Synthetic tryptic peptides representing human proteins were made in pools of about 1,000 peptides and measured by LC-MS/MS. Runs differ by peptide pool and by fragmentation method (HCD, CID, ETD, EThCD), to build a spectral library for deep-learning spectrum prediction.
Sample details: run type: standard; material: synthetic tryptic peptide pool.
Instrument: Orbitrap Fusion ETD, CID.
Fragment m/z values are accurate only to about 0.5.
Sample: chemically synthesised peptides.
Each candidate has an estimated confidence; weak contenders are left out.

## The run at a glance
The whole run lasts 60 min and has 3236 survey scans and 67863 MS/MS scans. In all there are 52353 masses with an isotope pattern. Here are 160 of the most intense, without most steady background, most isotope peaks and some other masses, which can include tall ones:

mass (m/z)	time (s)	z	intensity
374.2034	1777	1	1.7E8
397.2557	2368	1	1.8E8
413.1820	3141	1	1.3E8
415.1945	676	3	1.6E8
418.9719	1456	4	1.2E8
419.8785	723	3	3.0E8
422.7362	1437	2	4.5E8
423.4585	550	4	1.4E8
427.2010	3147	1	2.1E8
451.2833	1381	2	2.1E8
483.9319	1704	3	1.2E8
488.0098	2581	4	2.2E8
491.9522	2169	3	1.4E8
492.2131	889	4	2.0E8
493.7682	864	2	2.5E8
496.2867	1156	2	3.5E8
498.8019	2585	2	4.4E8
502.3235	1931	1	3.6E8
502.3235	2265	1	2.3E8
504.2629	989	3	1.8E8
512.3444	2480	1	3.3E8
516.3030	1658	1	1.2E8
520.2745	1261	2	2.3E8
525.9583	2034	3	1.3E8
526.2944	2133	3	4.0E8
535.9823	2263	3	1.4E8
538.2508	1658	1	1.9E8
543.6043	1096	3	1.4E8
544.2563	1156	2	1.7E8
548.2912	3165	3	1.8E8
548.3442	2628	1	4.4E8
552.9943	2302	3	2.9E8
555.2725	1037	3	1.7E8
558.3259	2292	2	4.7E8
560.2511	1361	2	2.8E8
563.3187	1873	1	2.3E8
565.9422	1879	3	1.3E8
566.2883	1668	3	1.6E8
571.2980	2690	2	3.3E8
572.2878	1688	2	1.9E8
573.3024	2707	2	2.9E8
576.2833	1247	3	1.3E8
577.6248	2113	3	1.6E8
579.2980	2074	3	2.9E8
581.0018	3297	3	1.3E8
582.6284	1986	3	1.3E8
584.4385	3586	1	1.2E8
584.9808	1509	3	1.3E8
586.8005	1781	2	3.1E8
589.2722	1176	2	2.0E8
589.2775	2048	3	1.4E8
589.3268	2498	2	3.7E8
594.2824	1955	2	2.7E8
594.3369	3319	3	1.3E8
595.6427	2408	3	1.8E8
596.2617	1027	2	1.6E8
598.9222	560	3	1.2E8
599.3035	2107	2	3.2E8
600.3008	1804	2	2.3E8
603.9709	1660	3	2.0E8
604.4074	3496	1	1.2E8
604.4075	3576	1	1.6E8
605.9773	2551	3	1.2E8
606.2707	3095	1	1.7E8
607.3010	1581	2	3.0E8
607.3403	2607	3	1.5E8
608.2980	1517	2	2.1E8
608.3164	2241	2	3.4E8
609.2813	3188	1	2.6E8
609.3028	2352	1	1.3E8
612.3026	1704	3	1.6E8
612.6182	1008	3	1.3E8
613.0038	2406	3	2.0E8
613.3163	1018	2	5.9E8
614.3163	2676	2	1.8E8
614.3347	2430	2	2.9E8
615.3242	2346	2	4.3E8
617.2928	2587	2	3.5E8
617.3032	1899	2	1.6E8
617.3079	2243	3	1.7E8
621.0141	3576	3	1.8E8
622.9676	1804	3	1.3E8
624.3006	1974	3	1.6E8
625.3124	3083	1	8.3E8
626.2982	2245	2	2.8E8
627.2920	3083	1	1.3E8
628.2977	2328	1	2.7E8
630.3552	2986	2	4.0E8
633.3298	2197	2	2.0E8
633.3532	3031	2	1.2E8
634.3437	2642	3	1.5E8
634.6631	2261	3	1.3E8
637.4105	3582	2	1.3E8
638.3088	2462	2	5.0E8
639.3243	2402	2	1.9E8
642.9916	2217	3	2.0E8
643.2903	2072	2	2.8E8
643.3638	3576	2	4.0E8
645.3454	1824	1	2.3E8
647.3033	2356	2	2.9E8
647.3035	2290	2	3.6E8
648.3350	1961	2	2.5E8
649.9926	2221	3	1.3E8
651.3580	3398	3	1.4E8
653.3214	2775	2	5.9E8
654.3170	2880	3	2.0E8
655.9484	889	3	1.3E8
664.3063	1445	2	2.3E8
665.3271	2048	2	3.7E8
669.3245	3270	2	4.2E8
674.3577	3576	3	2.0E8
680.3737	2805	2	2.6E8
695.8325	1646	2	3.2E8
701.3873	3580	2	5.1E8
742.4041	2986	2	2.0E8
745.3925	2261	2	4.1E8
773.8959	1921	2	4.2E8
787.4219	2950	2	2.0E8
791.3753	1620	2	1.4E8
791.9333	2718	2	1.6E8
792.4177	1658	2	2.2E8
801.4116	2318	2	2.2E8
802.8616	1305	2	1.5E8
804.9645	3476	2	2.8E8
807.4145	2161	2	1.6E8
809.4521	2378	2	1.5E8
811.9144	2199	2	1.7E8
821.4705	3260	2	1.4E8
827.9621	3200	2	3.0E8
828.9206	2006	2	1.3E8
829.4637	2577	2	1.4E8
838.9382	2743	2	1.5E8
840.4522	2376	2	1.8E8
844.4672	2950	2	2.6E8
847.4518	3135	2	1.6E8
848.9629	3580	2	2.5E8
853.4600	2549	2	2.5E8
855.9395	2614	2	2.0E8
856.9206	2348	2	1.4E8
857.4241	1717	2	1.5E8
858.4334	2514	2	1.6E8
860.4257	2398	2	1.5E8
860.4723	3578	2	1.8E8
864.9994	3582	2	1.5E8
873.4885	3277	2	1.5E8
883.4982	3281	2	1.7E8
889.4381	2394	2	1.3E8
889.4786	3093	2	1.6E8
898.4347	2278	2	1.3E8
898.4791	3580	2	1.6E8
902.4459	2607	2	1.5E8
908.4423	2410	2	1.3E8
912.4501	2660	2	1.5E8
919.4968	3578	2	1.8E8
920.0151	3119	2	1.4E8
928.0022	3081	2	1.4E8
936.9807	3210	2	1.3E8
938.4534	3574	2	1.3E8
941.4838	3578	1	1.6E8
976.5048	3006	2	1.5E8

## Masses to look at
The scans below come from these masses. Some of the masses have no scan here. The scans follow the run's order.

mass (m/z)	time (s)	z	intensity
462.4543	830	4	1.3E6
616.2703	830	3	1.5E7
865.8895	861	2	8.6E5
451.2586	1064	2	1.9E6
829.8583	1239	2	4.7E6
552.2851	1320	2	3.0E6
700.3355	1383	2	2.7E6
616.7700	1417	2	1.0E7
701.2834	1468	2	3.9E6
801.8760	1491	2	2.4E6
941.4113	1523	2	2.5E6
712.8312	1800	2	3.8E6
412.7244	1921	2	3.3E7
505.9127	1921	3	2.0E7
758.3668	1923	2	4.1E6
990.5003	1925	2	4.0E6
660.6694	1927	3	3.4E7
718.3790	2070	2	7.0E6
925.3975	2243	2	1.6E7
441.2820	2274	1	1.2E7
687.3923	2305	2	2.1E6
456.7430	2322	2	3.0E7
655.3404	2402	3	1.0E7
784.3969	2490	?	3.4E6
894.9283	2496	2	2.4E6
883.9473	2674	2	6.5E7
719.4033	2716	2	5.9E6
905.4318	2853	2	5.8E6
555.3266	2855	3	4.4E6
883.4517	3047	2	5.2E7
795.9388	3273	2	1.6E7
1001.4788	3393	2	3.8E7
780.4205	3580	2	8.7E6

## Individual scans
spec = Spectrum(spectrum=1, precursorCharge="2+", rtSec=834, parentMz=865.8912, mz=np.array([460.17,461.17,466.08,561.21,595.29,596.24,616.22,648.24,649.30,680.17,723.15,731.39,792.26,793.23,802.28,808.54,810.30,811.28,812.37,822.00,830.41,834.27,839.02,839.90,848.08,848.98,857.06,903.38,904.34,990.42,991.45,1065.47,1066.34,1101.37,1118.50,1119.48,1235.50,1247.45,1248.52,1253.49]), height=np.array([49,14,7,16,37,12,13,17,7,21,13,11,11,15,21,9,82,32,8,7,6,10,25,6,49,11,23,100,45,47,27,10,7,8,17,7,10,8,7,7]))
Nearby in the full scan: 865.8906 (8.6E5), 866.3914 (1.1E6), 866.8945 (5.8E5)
Best match: EPEQEQSPGTSTPESK, 90%
Annotated peaks: 460.17 -> y4+, 561.21 -> y5+, 648.24 -> y6+, 903.38 -> y9+, 990.42 -> y10+, 1118.50 -> y11+, 1247.45 -> y12+, 731.39 -> y7-H2O+, 1101.37 -> y11-NH3+, 792.26 -> y15-H2O++, 466.08 -> b4-H2O+, 595.29 -> b5-H2O+, 723.15 -> b6-H2O+, 810.30 -> b7-H2O+, 1065.47 -> b10-H2O+, 1253.49 -> b12-H2O+, 857.06 -> precursor-H2O++, 461.17 -> y4+ M+1, 649.30 -> y6+ M+1, 811.28 -> b7-H2O+ M+1, 904.34 -> y9+ M+1, 991.45 -> y10+ M+1, 1119.48 -> y11+ M+1, 1248.52 -> y12+ M+1

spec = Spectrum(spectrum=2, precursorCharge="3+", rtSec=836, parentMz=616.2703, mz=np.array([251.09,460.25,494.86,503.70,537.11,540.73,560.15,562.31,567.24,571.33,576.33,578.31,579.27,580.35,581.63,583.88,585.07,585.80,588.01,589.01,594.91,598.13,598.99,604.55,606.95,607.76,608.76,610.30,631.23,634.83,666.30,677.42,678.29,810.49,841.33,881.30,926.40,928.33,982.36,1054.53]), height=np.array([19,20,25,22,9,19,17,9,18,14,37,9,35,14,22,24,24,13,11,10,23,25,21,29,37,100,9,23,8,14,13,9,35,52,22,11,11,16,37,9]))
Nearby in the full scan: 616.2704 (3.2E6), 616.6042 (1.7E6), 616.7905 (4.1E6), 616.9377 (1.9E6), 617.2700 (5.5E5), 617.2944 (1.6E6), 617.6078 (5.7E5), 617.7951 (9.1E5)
Best match: NIHEHC[Carbamidomethyl]QSYVEM[Oxidation]QR, 99%
Annotated peaks: 579.27 -> y4+, 678.29 -> y5+, 841.33 -> y6+, 928.33 -> y7+, 677.42 -> y10++, 810.49 -> y12++, 540.73 -> y12+++, 631.23 -> b5+, 460.25 -> b7++, 503.70 -> b8++, 585.07 -> b9++, 634.83 -> b10++, 576.33 -> b9-H2O++, 494.86 -> b8-H2O++ or y11+++, 610.30 -> precursor-H2O+++, 580.35 -> y4+ M+1

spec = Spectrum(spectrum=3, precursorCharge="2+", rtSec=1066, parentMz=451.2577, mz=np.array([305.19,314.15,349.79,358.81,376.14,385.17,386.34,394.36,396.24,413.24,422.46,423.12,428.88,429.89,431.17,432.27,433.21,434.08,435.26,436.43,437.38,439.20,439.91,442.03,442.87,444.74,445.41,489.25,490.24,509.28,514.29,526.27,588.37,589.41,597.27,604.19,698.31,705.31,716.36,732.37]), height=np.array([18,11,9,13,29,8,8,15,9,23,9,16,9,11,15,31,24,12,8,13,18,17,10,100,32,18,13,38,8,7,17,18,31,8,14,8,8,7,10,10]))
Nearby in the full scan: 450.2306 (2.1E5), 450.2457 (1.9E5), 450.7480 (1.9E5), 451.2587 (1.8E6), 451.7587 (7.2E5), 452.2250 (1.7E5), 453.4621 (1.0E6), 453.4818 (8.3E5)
Best match: GGAQVLATGK, 99%
Annotated peaks: 305.19 -> y3+, 376.14 -> y4+, 489.25 -> y5+, 588.37 -> y6+, 716.36 -> y7+, 358.81 -> y7++, 394.36 -> y8++, 314.15 -> b4+, 413.24 -> b5+, 526.27 -> b6+, 597.27 -> b7+, 698.31 -> b8+, 509.28 -> b6-NH3+, 442.03 -> precursor-H2O++, 490.24 -> y5+ M+1, 589.41 -> y6+ M+1

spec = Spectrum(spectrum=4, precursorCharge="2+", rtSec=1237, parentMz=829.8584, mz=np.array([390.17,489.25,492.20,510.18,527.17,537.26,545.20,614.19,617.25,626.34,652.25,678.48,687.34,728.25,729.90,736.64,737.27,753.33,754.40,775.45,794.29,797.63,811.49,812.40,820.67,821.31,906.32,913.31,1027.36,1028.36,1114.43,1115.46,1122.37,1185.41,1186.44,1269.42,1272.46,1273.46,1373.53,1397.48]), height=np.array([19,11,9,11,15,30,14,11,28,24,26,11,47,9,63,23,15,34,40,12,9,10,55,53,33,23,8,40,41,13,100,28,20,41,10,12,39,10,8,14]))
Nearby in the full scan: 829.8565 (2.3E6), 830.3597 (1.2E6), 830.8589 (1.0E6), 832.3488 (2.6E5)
Best match: GEVTSASNC[Carbamidomethyl]TDFQSR, 99%
Annotated peaks: 390.17 -> y3+, 537.26 -> y4+, 652.25 -> y5+, 753.33 -> y6+, 913.31 -> y7+, 1027.36 -> y8+, 1114.43 -> y9+, 1185.41 -> y10+, 1272.46 -> y11+, 1373.53 -> y12+, 687.34 -> y12++, 737.27 -> y13++, 545.20 -> b6+, 906.32 -> b9+, 1122.37 -> b11+, 1269.42 -> b12+, 1397.48 -> b13+, 678.48 -> y12-H2O++, 527.17 -> b6-H2O+, 614.19 -> b7-H2O+, 728.25 -> b8-H2O+, 820.67 -> precursor-H2O++, 1028.36 -> y8+ M+1, 1115.46 -> y9+ M+1, 1186.44 -> y10+ M+1, 1273.46 -> y11+ M+1

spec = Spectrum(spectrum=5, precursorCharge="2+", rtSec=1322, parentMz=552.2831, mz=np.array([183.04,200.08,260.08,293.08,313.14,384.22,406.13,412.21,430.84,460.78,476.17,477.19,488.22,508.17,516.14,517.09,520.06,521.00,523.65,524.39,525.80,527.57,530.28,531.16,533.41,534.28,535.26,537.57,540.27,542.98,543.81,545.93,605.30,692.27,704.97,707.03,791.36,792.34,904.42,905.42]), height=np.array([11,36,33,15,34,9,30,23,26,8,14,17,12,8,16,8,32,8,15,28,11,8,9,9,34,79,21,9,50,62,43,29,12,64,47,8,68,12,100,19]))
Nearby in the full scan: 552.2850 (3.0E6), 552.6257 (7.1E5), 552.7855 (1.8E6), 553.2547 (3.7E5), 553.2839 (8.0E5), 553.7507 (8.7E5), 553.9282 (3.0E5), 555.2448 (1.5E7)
Best match: AQLVSEDVDK, 99%
Annotated peaks: 476.17 -> y4+, 605.30 -> y5+, 692.27 -> y6+, 791.36 -> y7+, 904.42 -> y8+, 200.08 -> b2+, 313.14 -> b3+, 412.21 -> b4+, 183.04 -> b2-NH3+, 384.22 -> a4+, 542.98 -> precursor-H2O++, 792.34 -> y7+ M+1, 905.42 -> y8+ M+1

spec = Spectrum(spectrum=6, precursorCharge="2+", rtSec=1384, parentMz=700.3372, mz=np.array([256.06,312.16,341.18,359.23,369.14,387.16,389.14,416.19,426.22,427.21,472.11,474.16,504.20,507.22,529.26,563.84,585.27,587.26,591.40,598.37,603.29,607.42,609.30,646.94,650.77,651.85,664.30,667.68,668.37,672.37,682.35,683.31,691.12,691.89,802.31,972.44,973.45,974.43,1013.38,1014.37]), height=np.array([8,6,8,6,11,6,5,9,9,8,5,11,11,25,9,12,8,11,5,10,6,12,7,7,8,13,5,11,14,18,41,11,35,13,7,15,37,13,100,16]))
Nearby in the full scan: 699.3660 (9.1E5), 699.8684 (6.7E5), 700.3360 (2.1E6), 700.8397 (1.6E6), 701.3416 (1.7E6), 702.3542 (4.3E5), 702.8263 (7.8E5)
Best match: VSSLPNSQIHC[Carbamidomethyl]SA, 99%
Annotated peaks: 474.16 -> y4+, 587.26 -> y5+, 802.31 -> y7+, 1013.38 -> y9+, 507.22 -> y9++, 563.84 -> y10++, 607.42 -> y11++, 650.77 -> y12++, 387.16 -> b4+, 598.37 -> b6+, 256.06 -> b3-H2O+, 369.14 -> b4-H2O+, 668.37 -> b7-NH3+, 359.23 -> a4+, 691.12 -> precursor-H2O++, 1014.37 -> y9+ M+1

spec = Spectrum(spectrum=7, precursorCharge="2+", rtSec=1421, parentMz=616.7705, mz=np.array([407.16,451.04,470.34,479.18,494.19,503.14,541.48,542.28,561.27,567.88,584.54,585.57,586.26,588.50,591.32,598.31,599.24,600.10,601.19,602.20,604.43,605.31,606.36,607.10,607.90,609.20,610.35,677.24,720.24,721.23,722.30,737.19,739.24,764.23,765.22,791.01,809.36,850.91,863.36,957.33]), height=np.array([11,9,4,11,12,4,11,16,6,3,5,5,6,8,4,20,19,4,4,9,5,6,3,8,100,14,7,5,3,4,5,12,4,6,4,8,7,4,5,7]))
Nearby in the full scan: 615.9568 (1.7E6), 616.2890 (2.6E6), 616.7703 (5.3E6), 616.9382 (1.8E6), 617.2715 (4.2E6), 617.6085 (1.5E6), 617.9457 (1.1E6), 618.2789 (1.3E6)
Best match: QFGYQDSPGPH, 99%
Annotated peaks: 407.16 -> y4+, 494.19 -> y5+, 609.20 -> y6+, 737.19 -> y7+, 957.33 -> y9+, 739.24 -> b6+, 720.24 -> y7-NH3+, 479.18 -> b4-NH3+, 607.10 -> b5-NH3+, 721.23 -> b6-H2O+, 722.30 -> b6-NH3+, 607.90 -> precursor-H2O++, 610.35 -> y6+ M+1

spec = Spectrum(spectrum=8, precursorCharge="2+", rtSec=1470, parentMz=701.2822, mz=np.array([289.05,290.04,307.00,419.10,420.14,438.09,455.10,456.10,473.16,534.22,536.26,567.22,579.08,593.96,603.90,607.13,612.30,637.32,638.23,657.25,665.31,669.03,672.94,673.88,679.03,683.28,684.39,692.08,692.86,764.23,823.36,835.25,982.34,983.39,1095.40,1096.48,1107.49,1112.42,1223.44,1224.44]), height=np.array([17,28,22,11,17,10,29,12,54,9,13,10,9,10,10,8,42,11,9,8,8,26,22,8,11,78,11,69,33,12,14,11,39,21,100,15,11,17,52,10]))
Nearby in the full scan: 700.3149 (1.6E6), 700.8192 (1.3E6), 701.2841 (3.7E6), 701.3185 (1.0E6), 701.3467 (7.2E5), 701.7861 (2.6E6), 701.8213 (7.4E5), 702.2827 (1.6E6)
Best match: C[Carbamidomethyl]EEC[Carbamidomethyl]GKAFIQC[Carbamidomethyl], 99%
Annotated peaks: 307.00 -> y2+, 420.14 -> y3+, 567.22 -> y4+, 638.23 -> y5+, 823.36 -> y7+, 983.39 -> y8+, 1112.42 -> y9+, 290.04 -> b2+, 419.10 -> b3+, 579.08 -> b4+, 764.23 -> b6+, 835.25 -> b7+, 982.34 -> b8+, 1095.40 -> b9+, 1223.44 -> b10+, 289.05 -> y2-H2O+, 612.30 -> b10++ or y10-H2O++, 692.08 -> precursor-H2O++, 1096.48 -> b9+ M+1

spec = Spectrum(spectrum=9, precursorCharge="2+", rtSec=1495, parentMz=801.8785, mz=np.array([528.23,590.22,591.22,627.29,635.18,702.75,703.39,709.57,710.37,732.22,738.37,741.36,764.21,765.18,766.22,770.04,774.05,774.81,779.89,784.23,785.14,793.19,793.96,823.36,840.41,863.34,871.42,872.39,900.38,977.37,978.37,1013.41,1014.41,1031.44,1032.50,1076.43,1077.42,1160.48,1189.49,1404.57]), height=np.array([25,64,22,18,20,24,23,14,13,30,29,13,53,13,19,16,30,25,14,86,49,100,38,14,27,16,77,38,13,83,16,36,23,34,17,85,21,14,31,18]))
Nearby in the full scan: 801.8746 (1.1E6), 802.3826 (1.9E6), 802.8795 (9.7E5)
Best match: LAEEEC[Carbamidomethyl]PALGTQER, 99%
Annotated peaks: 590.22 -> y5+, 703.39 -> y6+, 871.42 -> y8+, 1031.44 -> y9+, 1160.48 -> y10+, 732.22 -> b6+, 900.38 -> b8+, 1013.41 -> b9+, 793.19 -> precursor-H2O++, 591.22 -> y5+ M+1, 872.39 -> y8+ M+1, 1032.50 -> y9+ M+1

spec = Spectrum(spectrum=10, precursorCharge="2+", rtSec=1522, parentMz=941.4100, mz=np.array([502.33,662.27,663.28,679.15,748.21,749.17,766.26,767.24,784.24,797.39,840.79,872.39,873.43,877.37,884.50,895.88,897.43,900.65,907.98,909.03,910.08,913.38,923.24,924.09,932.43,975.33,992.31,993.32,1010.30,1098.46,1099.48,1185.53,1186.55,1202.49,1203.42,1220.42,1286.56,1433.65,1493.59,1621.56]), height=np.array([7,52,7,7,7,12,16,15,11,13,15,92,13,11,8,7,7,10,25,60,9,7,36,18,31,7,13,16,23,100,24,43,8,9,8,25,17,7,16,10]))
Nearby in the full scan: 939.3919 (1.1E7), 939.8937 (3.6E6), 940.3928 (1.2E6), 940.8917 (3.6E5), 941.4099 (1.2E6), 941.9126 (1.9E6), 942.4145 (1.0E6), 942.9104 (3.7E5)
Best match: NSSC[Carbamidomethyl]M[Oxidation]TSPEPIC[Carbamidomethyl]IQNK, 99%
Annotated peaks: 502.33 -> y4+, 662.27 -> y5+, 872.39 -> y7+, 1098.46 -> y9+, 1185.53 -> y10+, 1286.56 -> y11+, 1433.65 -> y12+, 797.39 -> y13++, 840.79 -> y14++, 884.50 -> y15++, 784.24 -> b7+, 1010.30 -> b9+, 1220.42 -> b11+, 1493.59 -> b13+, 1621.56 -> b14+, 679.15 -> b6-H2O+, 766.26 -> b7-H2O+, 992.31 -> b9-H2O+, 993.32 -> b9-NH3+, 1202.49 -> b11-H2O+, 932.43 -> precursor-H2O++, 663.28 -> y5+ M+1, 873.43 -> y7+ M+1, 1099.48 -> y9+ M+1, 1186.55 -> y10+ M+1

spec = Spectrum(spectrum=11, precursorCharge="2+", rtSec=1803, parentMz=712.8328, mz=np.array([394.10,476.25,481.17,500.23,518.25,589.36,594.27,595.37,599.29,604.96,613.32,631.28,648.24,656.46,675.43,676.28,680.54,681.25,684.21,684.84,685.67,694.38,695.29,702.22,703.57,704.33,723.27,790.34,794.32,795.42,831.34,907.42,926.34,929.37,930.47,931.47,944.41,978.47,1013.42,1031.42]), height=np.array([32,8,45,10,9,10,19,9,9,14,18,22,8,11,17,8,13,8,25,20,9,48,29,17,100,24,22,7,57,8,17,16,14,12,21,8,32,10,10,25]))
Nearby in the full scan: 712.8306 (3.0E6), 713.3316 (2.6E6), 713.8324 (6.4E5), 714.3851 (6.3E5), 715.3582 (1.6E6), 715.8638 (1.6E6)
Best match: SETEAIAELSC[Carbamidomethyl]SK, 99%
Annotated peaks: 394.10 -> y3+, 481.17 -> y4+, 594.27 -> y5+, 723.27 -> y6+, 794.32 -> y7+, 907.42 -> y8+, 978.47 -> y9+, 604.96 -> y11++, 518.25 -> b5+, 631.28 -> b6+, 702.22 -> b7+, 831.34 -> b8+, 944.41 -> b9+, 1031.42 -> b10+, 500.23 -> b5-H2O+, 613.32 -> b6-H2O+, 684.21 -> b7-H2O+, 926.34 -> b9-H2O+, 1013.42 -> b10-H2O+, 703.57 -> precursor-H2O++, 595.37 -> y5+ M+1, 795.42 -> y7+ M+1

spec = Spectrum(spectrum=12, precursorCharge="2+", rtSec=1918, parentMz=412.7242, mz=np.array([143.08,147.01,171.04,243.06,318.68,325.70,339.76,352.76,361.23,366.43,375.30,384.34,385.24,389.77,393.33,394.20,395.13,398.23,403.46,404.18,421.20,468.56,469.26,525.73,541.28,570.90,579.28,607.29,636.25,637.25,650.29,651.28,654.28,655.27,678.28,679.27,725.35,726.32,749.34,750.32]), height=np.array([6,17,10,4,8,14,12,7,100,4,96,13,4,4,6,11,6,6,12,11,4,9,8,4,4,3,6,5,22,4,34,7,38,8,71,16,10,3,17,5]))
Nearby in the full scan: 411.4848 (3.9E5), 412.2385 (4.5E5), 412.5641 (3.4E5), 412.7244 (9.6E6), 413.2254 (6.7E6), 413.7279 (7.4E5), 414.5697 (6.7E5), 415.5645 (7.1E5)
Best match: VALHWAAG, 99%
Annotated peaks: 147.01 -> y2+, 404.18 -> y4+, 541.28 -> y5+, 654.28 -> y6+, 725.35 -> y7+, 171.04 -> b2+, 421.20 -> b4+, 607.29 -> b5+, 678.28 -> b6+, 339.76 -> b6++, 749.34 -> b7+, 375.30 -> b7++, 636.25 -> y6-H2O+, 143.08 -> a2+, 579.28 -> a5+, 650.29 -> a6+, 637.25 -> y6-H2O+ M+1, 655.27 -> y6+ M+1, 679.27 -> b6+ M+1, 726.32 -> y7+ M+1, 750.32 -> b7+ M+1

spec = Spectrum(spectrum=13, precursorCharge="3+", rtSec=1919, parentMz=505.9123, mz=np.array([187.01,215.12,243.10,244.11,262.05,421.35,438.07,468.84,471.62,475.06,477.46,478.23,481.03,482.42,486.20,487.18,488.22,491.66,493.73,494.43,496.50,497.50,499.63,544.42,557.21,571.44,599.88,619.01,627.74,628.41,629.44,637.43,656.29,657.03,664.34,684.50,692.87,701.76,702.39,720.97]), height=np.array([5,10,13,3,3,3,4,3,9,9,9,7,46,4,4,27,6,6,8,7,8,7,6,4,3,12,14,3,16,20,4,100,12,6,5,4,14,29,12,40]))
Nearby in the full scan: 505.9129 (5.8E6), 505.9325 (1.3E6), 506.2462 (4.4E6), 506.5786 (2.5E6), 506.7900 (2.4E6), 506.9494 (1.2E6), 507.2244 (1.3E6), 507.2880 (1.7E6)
Best match: IESYLHNHFIGEG, 99%
Annotated peaks: 262.05 -> y3+, 637.43 -> y11++, 701.76 -> y12++, 243.10 -> b2+, 571.44 -> b9++, 627.74 -> b10++, 656.29 -> b11++, 720.97 -> b12++, 481.03 -> b12+++, 187.01 -> y2-H2O+, 692.87 -> y12-H2O++, 215.12 -> a2+

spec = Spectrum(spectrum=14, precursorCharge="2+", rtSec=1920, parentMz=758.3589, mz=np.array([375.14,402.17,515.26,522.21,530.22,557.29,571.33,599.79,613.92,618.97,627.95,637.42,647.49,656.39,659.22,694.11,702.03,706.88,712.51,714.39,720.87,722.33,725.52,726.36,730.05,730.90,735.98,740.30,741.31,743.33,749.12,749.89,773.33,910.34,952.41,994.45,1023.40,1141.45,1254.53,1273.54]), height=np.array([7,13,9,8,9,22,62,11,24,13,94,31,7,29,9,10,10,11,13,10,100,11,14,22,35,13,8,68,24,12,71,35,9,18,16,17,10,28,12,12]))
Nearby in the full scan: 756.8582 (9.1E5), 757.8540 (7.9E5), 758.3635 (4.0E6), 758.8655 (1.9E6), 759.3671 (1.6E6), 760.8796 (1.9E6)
Same neutral mass as scan 13, at another charge and at about the same time. Recurring here: that scan's b9++, b10++, b11++, b12++, y11++ and y12++.
Best match: IESYLHNHFIGEG, 90%
Annotated peaks: 375.14 -> y4+, 522.21 -> y5+, 659.22 -> y6+, 773.33 -> y7+, 910.34 -> y8+, 1023.40 -> y9+, 1273.54 -> y11+, 637.42 -> y11++, 702.03 -> y12++, 743.33 -> b6+, 994.45 -> b8+, 1141.45 -> b9+, 571.33 -> b9++, 1254.53 -> b10+, 627.95 -> b10++, 656.39 -> b11++, 720.87 -> b12++, 647.49 -> b11-H2O++, 749.12 -> precursor-H2O++

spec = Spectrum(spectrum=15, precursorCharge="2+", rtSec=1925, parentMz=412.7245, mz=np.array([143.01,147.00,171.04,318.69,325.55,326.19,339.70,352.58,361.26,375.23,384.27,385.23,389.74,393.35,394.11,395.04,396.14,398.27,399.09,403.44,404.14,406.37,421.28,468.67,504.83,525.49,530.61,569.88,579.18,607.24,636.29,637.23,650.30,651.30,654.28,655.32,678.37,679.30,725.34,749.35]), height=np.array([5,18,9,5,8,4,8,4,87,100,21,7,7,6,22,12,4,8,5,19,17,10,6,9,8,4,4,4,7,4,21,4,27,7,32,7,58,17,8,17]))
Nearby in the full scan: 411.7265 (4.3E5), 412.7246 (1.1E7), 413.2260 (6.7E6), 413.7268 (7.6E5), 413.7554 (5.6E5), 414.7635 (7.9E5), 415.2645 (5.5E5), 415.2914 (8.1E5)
Same precursor as scan 12 and at about the same time. Shared peaks include that scan's b6+, b6++, b7+, b7++, y2+, y4+, y6+ and y7+.
Best match: VALHWAAG, 98%
Annotated peaks: 147.00 -> y2+, 404.14 -> y4+, 654.28 -> y6+, 725.34 -> y7+, 171.04 -> b2+, 421.28 -> b4+, 607.24 -> b5+, 678.37 -> b6+, 339.70 -> b6++, 749.35 -> b7+, 375.23 -> b7++, 636.29 -> y6-H2O+, 143.01 -> a2+, 650.30 -> a6+, 637.23 -> y6-H2O+ M+1, 655.32 -> y6+ M+1, 679.30 -> b6+ M+1

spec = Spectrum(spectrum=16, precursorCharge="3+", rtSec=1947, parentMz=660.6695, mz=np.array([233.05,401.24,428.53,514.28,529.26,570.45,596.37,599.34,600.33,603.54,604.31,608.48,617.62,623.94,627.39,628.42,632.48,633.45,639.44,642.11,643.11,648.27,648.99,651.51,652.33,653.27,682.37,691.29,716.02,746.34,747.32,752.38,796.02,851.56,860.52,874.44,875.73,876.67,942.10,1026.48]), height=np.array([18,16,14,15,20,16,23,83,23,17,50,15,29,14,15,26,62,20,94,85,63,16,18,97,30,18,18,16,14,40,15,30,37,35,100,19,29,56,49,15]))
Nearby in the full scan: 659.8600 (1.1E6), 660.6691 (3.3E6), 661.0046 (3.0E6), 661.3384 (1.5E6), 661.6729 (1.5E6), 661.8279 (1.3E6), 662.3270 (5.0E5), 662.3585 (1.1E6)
Best match: PYEC[Carbamidomethyl]EKVSIQM[Oxidation]PTIIR, 99%
Annotated peaks: 401.24 -> y3+, 599.34 -> y5+, 746.34 -> y6+, 874.44 -> y7+, 651.51 -> y11++, 716.02 -> y12++, 796.02 -> y13++, 860.52 -> y14++, 942.10 -> y15++, 628.42 -> y15+++, 617.62 -> b10++, 691.29 -> b11++, 682.37 -> b11-H2O++, 233.05 -> a2+, 600.33 -> y5+ M+1, 747.32 -> y6+ M+1

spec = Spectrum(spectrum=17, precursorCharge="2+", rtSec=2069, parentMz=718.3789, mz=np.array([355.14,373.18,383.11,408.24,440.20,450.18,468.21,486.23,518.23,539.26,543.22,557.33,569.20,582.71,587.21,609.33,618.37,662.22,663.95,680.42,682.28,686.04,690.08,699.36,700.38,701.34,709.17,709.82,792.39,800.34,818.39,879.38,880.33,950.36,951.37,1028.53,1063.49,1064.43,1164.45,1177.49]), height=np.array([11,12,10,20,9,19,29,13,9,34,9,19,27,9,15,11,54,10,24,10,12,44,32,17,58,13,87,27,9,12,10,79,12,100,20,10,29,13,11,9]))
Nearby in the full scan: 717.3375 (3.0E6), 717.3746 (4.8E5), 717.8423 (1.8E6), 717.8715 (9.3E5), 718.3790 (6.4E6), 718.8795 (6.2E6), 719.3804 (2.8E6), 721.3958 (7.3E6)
Best match: SLATLAC[Carbamidomethyl]TPISSSK, 90%
Annotated peaks: 408.24 -> y4+, 618.37 -> y6+, 879.38 -> y8+, 440.20 -> y8++, 950.36 -> y9+, 1063.49 -> y10+, 1164.45 -> y11+, 582.71 -> y11++, 373.18 -> b4+, 486.23 -> b5+, 557.33 -> b6+, 818.39 -> b8+, 1028.53 -> b10+, 355.14 -> b4-H2O+, 468.21 -> b5-H2O+, 539.26 -> b6-H2O+, 699.36 -> b7-H2O+, 800.34 -> b8-H2O+, 709.17 -> precursor-H2O++, 880.33 -> y8+ M+1, 951.37 -> y9+ M+1, 1064.43 -> y10+ M+1

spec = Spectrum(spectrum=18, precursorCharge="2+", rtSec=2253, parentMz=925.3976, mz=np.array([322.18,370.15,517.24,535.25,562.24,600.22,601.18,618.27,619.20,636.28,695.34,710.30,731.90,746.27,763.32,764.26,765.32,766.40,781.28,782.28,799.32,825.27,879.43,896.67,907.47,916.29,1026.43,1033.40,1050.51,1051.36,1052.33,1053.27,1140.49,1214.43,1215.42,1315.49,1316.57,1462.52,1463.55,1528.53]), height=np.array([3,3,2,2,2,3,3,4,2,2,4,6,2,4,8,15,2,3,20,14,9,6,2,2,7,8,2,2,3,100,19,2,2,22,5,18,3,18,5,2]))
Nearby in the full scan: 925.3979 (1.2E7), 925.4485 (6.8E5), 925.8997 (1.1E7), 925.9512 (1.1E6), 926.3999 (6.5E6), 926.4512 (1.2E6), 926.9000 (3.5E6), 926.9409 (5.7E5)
Best match: SNSVFTYPEN[Deamidated]GTDDFR, 95%
Annotated peaks: 322.18 -> y2+, 710.30 -> y6+, 825.27 -> y7+, 1051.36 -> y9+, 1214.43 -> y10+, 1315.49 -> y11+, 1462.52 -> y12+, 731.90 -> y12++, 636.28 -> b6+, 799.32 -> b7+, 1140.49 -> b10+, 1528.53 -> b14+, 1033.40 -> y9-H2O+, 370.15 -> b4-H2O+, 517.24 -> b5-H2O+, 618.27 -> b6-H2O+, 781.28 -> b7-H2O+, 879.43 -> b8-NH3+, 916.29 -> precursor-H2O++, 1052.33 -> y9+ M+1, 1215.42 -> y10+ M+1, 1316.57 -> y11+ M+1, 1463.55 -> y12+ M+1

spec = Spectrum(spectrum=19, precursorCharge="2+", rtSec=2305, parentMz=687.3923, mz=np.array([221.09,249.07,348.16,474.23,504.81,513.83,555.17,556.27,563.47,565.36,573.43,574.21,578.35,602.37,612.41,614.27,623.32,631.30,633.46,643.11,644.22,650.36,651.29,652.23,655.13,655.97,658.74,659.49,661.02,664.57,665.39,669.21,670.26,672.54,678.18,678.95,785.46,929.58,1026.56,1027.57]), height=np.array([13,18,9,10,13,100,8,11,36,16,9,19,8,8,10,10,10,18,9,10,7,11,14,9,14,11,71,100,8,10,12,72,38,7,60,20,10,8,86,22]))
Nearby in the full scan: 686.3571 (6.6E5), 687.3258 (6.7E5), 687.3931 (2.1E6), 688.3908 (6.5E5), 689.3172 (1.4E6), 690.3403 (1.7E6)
Best match: TFVPGSPQLTAKK, 90%
Annotated peaks: 785.46 -> y7+, 929.58 -> y9+, 1026.56 -> y10+, 513.83 -> y10++, 563.47 -> y11++, 249.07 -> b2+, 348.16 -> b3+, 221.09 -> a2+, 474.23 -> a5+, 678.18 -> precursor-H2O++, 1027.57 -> y10+ M+1

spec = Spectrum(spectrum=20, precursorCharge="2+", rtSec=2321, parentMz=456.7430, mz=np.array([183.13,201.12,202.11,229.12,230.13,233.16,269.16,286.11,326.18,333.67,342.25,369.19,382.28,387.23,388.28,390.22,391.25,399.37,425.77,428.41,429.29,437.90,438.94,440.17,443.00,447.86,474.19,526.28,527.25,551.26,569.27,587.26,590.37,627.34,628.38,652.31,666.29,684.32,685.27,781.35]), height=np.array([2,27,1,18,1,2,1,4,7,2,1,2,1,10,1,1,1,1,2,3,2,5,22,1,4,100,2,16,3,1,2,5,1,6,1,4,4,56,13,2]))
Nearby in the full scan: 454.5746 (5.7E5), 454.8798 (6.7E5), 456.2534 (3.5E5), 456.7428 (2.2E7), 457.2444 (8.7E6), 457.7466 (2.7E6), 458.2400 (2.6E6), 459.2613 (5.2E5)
Best match: DLGTSLGHL, 99%
Annotated peaks: 326.18 -> y3+, 526.28 -> y5+, 627.34 -> y6+, 684.32 -> y7+, 229.12 -> b2+, 286.11 -> b3+, 387.23 -> b4+, 587.26 -> b6+, 666.29 -> y7-H2O+, 201.12 -> a2+, 447.86 -> precursor-H2O++, 388.28 -> b4+ M+1, 527.25 -> y5+ M+1, 628.38 -> y6+ M+1, 685.27 -> y7+ M+1

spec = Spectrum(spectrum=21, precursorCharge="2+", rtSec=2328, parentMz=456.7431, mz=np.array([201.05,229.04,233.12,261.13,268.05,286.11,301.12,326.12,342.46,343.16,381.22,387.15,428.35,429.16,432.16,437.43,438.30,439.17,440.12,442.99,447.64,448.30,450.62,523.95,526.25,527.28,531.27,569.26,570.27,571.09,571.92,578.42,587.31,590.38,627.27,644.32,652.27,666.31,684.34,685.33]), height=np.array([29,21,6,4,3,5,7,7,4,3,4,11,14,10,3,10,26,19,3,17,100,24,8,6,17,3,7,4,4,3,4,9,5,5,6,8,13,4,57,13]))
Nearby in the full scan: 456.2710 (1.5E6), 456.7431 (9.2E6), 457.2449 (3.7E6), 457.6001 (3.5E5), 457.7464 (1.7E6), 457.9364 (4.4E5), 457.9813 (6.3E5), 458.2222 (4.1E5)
Same precursor as scan 20 and at about the same time. The peaks in common include that scan's b2+, b3+, b4+, b6+, y3+, y5+, y6+ and y7+.
Best match: DLGTSLGHL, 99%
Annotated peaks: 326.12 -> y3+, 526.25 -> y5+, 627.27 -> y6+, 684.34 -> y7+, 229.04 -> b2+, 286.11 -> b3+, 387.15 -> b4+, 587.31 -> b6+, 644.32 -> b7+, 666.31 -> y7-H2O+, 268.05 -> b3-H2O+, 569.26 -> b6-H2O+, 201.05 -> a2+, 447.64 -> precursor-H2O++, 527.28 -> y5+ M+1, 685.33 -> y7+ M+1

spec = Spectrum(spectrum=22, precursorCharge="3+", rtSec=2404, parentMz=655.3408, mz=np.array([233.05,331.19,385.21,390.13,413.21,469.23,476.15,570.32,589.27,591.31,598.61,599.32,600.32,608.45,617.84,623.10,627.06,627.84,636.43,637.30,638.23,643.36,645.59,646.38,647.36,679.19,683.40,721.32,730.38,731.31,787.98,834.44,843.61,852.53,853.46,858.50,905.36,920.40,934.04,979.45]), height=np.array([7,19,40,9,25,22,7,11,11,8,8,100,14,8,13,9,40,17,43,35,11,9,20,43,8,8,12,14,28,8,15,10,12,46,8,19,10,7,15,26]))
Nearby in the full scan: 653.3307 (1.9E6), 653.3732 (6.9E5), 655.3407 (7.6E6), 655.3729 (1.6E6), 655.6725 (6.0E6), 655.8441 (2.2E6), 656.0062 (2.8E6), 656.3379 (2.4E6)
Relative to scan 16, this peptide measures about 15.99 Da lighter. The peaks in common include that scan's b10++ and y5+. Moved by the same mass, divided by the ion's charge: scan 16's b11++ to 683.40, y6+ to 730.38, y7+ to 858.50, y11++ to 643.36, y13++ to 787.98.
Best match: PYEC[Carbamidomethyl]EKVSIQMPTIIR, 90%
Annotated peaks: 599.32 -> y5+, 730.38 -> y6+, 858.50 -> y7+, 643.36 -> y11++, 787.98 -> y13++, 852.53 -> y14++, 934.04 -> y15++, 623.10 -> y15+++, 390.13 -> b3+, 679.19 -> b5+, 617.84 -> b10++, 683.40 -> b11++, 570.32 -> y10-H2O++, 843.61 -> y14-H2O++, 233.05 -> a2+, 600.32 -> y5+ M+1, 731.31 -> y6+ M+1

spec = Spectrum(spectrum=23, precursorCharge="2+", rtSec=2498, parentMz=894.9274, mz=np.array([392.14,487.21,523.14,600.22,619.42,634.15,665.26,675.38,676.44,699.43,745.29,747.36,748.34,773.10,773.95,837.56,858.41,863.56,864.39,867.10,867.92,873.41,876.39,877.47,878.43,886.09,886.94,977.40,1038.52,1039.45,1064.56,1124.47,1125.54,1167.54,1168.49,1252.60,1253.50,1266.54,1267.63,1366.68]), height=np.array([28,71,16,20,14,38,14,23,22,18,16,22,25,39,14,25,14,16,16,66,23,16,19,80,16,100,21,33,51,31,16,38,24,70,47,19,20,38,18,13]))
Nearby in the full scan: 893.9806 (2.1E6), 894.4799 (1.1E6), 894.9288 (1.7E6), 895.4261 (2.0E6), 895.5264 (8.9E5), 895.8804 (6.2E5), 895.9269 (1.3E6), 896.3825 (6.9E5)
Best match: EDFMVEFSETSLKAR, 99%
Annotated peaks: 487.21 -> y4+, 675.38 -> y6+, 1038.52 -> y9+, 1167.54 -> y10+, 1266.54 -> y11+, 634.15 -> y11++, 699.43 -> y12++, 773.10 -> y13++, 392.14 -> b3+, 523.14 -> b4+, 873.41 -> y8-H2O+, 886.09 -> precursor-H2O++, 1039.45 -> y9+ M+1, 1168.49 -> y10+ M+1, 1267.63 -> y11+ M+1

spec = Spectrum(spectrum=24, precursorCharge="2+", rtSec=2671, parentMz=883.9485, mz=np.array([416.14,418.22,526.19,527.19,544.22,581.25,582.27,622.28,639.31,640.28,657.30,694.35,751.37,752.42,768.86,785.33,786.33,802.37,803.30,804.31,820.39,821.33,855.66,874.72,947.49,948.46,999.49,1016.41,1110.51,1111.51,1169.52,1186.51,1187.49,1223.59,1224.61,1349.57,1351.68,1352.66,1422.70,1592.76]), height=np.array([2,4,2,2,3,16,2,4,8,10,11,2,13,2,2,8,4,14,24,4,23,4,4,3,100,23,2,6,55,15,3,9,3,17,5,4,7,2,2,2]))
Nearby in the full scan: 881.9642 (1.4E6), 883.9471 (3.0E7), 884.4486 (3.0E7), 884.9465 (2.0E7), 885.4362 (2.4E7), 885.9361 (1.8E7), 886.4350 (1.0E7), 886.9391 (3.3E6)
Best match: TENAQLYPVGIYGWR, 99%
Annotated peaks: 418.22 -> y3+, 581.25 -> y4+, 694.35 -> y5+, 751.37 -> y6+, 947.49 -> y8+, 1110.51 -> y9+, 1223.59 -> y10+, 1351.68 -> y11+, 1422.70 -> y12+, 768.86 -> y13++, 416.14 -> b4+, 544.22 -> b5+, 657.30 -> b6+, 820.39 -> b7+, 1016.41 -> b9+, 1186.51 -> b11+, 1349.57 -> b12+, 1592.76 -> b14+, 526.19 -> b5-H2O+, 527.19 -> b5-NH3+, 639.31 -> b6-H2O+, 640.28 -> b6-NH3+, 802.37 -> b7-H2O+, 803.30 -> b7-NH3+, 999.49 -> b9-NH3+, 1169.52 -> b11-NH3+, 582.27 -> y4+ M+1, 752.42 -> y6+ M+1, 804.31 -> b7-NH3+ M+1, 821.33 -> b7+ M+1, 948.46 -> y8+ M+1, 1111.51 -> y9+ M+1, 1187.49 -> b11+ M+1, 1224.61 -> y10+ M+1, 1352.66 -> y11+ M+1

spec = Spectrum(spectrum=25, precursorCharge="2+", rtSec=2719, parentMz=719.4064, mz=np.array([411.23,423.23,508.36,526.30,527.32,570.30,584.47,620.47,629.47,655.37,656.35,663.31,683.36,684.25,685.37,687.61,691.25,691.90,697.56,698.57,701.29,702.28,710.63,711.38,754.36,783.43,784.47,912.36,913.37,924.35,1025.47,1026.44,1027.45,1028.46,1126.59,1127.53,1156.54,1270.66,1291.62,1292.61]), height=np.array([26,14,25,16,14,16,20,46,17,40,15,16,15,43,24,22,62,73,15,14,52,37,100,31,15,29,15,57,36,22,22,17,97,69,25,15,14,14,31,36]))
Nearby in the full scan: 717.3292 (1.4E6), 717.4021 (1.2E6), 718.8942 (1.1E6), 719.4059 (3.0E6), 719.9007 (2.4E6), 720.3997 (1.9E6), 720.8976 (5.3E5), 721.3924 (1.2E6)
Best match: VVLTLEVNM[Oxidation]YIK, 99%
Annotated peaks: 423.23 -> y3+, 570.30 -> y4+, 684.25 -> y5+, 783.43 -> y6+, 912.36 -> y7+, 1025.47 -> y8+, 1126.59 -> y9+, 620.47 -> y10++, 526.30 -> b5+, 655.37 -> b6+, 754.36 -> b7+, 1291.62 -> b11+, 508.36 -> b5-H2O+, 710.63 -> precursor-H2O++, 656.35 -> b6+ M+1, 685.37 -> y5+ M+1, 784.47 -> y6+ M+1, 913.37 -> y7+ M+1, 1026.44 -> y8+ M+1, 1127.53 -> y9+ M+1

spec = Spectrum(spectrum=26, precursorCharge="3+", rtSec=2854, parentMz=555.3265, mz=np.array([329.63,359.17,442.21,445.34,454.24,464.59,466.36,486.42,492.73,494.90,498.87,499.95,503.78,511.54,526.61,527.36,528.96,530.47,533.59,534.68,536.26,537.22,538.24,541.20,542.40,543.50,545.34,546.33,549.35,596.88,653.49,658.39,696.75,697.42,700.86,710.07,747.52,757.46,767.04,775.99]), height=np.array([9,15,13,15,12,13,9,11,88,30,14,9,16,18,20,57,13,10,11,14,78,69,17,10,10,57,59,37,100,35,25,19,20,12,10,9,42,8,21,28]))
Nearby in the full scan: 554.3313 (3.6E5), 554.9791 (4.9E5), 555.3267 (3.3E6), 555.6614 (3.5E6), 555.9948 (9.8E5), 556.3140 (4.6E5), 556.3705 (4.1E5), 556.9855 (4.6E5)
Best match: LGTSLGHLQVLWLAR, 99%
Annotated peaks: 545.34 -> y4+, 658.39 -> y5+, 757.46 -> y6+, 596.88 -> y10++, 747.52 -> y13++, 775.99 -> y14++, 503.78 -> b10++, 710.07 -> b13++, 527.36 -> y4-H2O+, 445.34 -> b9-H2O++, 494.90 -> b10-H2O++, 359.17 -> b4+ or y3+, 454.24 -> b9++ or b5-H2O+, 653.49 -> y11++ or b12++, 549.35 -> precursor-H2O+++

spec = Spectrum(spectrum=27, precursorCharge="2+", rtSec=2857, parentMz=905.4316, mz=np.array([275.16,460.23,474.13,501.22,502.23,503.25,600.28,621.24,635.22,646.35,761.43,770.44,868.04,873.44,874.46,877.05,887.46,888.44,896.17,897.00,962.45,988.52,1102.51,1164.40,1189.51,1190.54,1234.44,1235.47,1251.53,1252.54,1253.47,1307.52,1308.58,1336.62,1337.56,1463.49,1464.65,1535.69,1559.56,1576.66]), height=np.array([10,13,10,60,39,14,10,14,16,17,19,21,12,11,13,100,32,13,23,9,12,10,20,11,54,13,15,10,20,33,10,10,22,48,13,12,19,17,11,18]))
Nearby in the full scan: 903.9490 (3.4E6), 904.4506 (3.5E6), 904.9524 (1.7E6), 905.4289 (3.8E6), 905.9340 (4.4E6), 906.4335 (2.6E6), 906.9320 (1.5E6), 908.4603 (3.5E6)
Best match: NC[Carbamidomethyl]AQFSNNLDWLISK, 99%
Annotated peaks: 460.23 -> y4+, 646.35 -> y5+, 761.43 -> y6+, 874.46 -> y7+, 988.52 -> y8+, 1102.51 -> y9+, 1189.51 -> y10+, 1336.62 -> y11+, 1464.65 -> y12+, 1535.69 -> y13+, 275.16 -> b2+, 474.13 -> b4+, 621.24 -> b5+, 1164.40 -> b10+, 1463.49 -> b12+, 1576.66 -> b13+, 1559.56 -> b13-NH3+, 896.17 -> precursor-H2O++, 1190.54 -> y10+ M+1, 1337.56 -> y11+ M+1

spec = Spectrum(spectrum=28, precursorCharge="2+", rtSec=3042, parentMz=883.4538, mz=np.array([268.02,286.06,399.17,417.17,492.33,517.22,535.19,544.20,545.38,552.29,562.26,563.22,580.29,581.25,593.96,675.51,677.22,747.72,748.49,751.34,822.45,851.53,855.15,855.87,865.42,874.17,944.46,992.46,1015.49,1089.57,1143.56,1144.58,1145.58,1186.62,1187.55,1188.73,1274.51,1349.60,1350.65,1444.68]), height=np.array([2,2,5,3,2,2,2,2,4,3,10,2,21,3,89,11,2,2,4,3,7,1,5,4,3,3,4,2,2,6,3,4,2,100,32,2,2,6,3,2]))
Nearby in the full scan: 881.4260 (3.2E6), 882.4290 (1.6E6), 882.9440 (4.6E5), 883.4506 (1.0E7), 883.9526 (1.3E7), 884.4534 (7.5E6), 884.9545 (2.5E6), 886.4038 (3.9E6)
Best match: DTSLYPPGIAC[Carbamidomethyl]VGIFR, 99%
Annotated peaks: 492.33 -> y4+, 751.34 -> y6+, 822.45 -> y7+, 1089.57 -> y10+, 545.38 -> y10++, 1186.62 -> y11+, 593.96 -> y11++, 1349.60 -> y12+, 675.51 -> y12++, 417.17 -> b4+, 580.29 -> b5+, 944.46 -> b9+, 1015.49 -> b10+, 1274.51 -> b12+, 1444.68 -> b14+, 286.06 -> b3-H2O+, 399.17 -> b4-H2O+, 562.26 -> b5-H2O+, 552.29 -> a5+, 581.25 -> b5+ M+1, 1187.55 -> y11+ M+1, 1350.65 -> y12+ M+1

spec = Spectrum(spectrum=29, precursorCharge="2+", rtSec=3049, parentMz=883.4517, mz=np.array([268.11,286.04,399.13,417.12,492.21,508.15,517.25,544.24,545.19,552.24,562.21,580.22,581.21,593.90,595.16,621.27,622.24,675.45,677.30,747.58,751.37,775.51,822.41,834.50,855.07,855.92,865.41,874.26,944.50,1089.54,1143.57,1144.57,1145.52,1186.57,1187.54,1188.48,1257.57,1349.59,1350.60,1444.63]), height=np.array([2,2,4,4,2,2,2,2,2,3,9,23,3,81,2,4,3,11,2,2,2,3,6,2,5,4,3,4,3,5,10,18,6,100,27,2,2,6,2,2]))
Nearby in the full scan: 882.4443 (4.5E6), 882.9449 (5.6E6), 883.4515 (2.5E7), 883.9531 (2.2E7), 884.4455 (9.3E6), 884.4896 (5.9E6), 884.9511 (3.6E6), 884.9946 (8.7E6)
The same precursor as scan 28 and at about the same time. Recurring here: that scan's y6+, y7+, y10+, y10++, y11+, y11++, y12+ and y12++.
Best match: DTSLYPPGIAC[Carbamidomethyl]VGIFR, 99%
Annotated peaks: 492.21 -> y4+, 751.37 -> y6+, 822.41 -> y7+, 1089.54 -> y10+, 545.19 -> y10++, 1186.57 -> y11+, 593.90 -> y11++, 1349.59 -> y12+, 675.45 -> y12++, 775.51 -> y14++, 417.12 -> b4+, 580.22 -> b5+, 677.30 -> b6+, 944.50 -> b9+, 1444.63 -> b14+, 286.04 -> b3-H2O+, 399.13 -> b4-H2O+, 562.21 -> b5-H2O+, 552.24 -> a5+, 581.21 -> b5+ M+1, 1187.54 -> y11+ M+1, 1350.60 -> y12+ M+1

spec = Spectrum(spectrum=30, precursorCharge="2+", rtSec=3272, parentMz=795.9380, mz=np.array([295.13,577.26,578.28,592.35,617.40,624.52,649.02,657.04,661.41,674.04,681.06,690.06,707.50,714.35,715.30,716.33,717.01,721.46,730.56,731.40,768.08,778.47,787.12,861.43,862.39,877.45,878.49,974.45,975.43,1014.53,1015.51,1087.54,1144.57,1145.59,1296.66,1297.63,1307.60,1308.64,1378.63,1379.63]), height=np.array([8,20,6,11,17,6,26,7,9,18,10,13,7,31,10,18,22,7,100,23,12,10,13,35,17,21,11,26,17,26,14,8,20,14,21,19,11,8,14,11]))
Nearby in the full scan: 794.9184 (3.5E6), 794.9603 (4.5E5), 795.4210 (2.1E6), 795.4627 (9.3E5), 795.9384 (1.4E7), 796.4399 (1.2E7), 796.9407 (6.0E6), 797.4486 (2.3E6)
Best match: VIAYGLLFHPNAYL, 99%
Annotated peaks: 295.13 -> y2+, 577.26 -> y5+, 714.35 -> y6+, 861.43 -> y7+, 974.45 -> y8+, 1087.54 -> y9+, 1144.57 -> y10+, 1307.60 -> y11+, 1378.63 -> y12+, 690.06 -> y12++, 617.40 -> b6+, 877.45 -> b8+, 1014.53 -> b9+, 1296.66 -> b12+, 649.02 -> b12++, 721.46 -> b13-H2O++, 730.56 -> b13++ or b7+, 787.12 -> precursor-H2O++, 578.28 -> y5+ M+1, 715.30 -> y6+ M+1, 862.39 -> y7+ M+1, 878.49 -> b8+ M+1, 975.43 -> y8+ M+1, 1015.51 -> b9+ M+1, 1145.59 -> y10+ M+1, 1297.63 -> b12+ M+1, 1308.64 -> y11+ M+1, 1379.63 -> y12+ M+1

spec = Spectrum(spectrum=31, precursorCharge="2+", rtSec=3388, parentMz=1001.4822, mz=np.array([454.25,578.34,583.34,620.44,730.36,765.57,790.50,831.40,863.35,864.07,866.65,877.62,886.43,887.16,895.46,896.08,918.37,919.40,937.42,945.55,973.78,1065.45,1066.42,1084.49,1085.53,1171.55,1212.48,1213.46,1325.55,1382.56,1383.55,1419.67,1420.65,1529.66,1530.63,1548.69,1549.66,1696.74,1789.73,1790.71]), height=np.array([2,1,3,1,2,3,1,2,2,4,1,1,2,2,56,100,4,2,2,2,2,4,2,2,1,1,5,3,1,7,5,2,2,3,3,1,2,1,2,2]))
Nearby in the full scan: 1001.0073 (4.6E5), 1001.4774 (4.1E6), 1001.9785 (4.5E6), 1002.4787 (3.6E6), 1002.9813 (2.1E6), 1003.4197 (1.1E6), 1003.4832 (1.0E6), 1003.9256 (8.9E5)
Best match: IVPYFGIM[Oxidation]FSTFEFC[Carbamidomethyl]K, 99%
Annotated peaks: 454.25 -> y3+, 583.34 -> y4+, 730.36 -> y5+, 831.40 -> y6+, 918.37 -> y7+, 1065.45 -> y8+, 1212.48 -> y9+, 1382.56 -> y11+, 1529.66 -> y12+, 765.57 -> y12++, 895.46 -> y14++, 937.42 -> b8+, 1084.49 -> b9+, 1171.55 -> b10+, 1419.67 -> b12+, 1548.69 -> b13+, 1066.42 -> y8+ M+1, 1085.53 -> b9+ M+1, 1213.46 -> y9+ M+1, 1383.55 -> y11+ M+1, 1549.66 -> b13+ M+1

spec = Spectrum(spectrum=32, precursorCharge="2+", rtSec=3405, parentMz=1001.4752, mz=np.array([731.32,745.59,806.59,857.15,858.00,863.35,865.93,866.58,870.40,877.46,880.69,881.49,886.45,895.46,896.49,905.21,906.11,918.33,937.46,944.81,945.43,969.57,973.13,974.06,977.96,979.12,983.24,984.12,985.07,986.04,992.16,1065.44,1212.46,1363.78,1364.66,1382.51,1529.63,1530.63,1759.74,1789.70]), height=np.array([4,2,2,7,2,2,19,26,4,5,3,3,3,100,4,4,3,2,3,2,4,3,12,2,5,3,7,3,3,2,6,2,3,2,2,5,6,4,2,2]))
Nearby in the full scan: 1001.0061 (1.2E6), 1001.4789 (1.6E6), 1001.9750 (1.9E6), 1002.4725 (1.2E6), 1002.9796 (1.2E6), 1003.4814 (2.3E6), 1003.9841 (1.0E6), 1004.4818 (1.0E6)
The same precursor as scan 31 and at about the same time. Shared peaks include that scan's b8+, y7+, y8+, y9+, y11+, y12+ and y14++.
Best match: IVPYFGIM[Oxidation]FSTFEFC[Carbamidomethyl]K, 90%
Annotated peaks: 918.33 -> y7+, 1065.44 -> y8+, 1212.46 -> y9+, 1382.51 -> y11+, 1529.63 -> y12+, 1789.70 -> y14+, 895.46 -> y14++, 944.81 -> y15++, 937.46 -> b8+, 1364.66 -> y11-H2O+

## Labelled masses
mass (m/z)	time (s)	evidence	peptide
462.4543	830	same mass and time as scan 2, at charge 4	NIHEHC[Carbamidomethyl]QSYVEM[Oxidation]QR
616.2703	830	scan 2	NIHEHC[Carbamidomethyl]QSYVEM[Oxidation]QR
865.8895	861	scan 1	EPEQEQSPGTSTPESK
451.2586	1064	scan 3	GGAQVLATGK
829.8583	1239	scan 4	GEVTSASNC[Carbamidomethyl]TDFQSR
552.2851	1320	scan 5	AQLVSEDVDK
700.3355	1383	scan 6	VSSLPNSQIHC[Carbamidomethyl]SA
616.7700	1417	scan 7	QFGYQDSPGPH
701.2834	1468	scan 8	C[Carbamidomethyl]EEC[Carbamidomethyl]GKAFIQC[Carbamidomethyl]
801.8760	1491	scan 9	LAEEEC[Carbamidomethyl]PALGTQER
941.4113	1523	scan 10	NSSC[Carbamidomethyl]M[Oxidation]TSPEPIC[Carbamidomethyl]IQNK
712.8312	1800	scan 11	SETEAIAELSC[Carbamidomethyl]SK
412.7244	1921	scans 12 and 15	VALHWAAG
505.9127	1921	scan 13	IESYLHNHFIGEG
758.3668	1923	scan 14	IESYLHNHFIGEG
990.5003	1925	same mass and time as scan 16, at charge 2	PYEC[Carbamidomethyl]EKVSIQM[Oxidation]PTIIR
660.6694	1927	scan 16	PYEC[Carbamidomethyl]EKVSIQM[Oxidation]PTIIR
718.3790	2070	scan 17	SLATLAC[Carbamidomethyl]TPISSSK
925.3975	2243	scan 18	SNSVFTYPEN[Deamidated]GTDDFR
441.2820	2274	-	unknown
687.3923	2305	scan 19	TFVPGSPQLTAKK
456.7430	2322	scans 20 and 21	DLGTSLGHL
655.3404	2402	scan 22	PYEC[Carbamidomethyl]EKVSIQMPTIIR
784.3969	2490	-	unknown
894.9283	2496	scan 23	EDFMVEFSETSLKAR
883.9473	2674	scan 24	TENAQLYPVGIYGWR
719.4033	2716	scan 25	VVLTLEVNM[Oxidation]YIK
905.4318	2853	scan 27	NC[Carbamidomethyl]AQFSNNLDWLISK
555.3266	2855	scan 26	LGTSLGHLQVLWLAR
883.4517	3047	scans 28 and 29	DTSLYPPGIAC[Carbamidomethyl]VGIFR
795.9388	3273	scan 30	VIAYGLLFHPNAYL
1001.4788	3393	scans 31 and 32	IVPYFGIM[Oxidation]FSTFEFC[Carbamidomethyl]K
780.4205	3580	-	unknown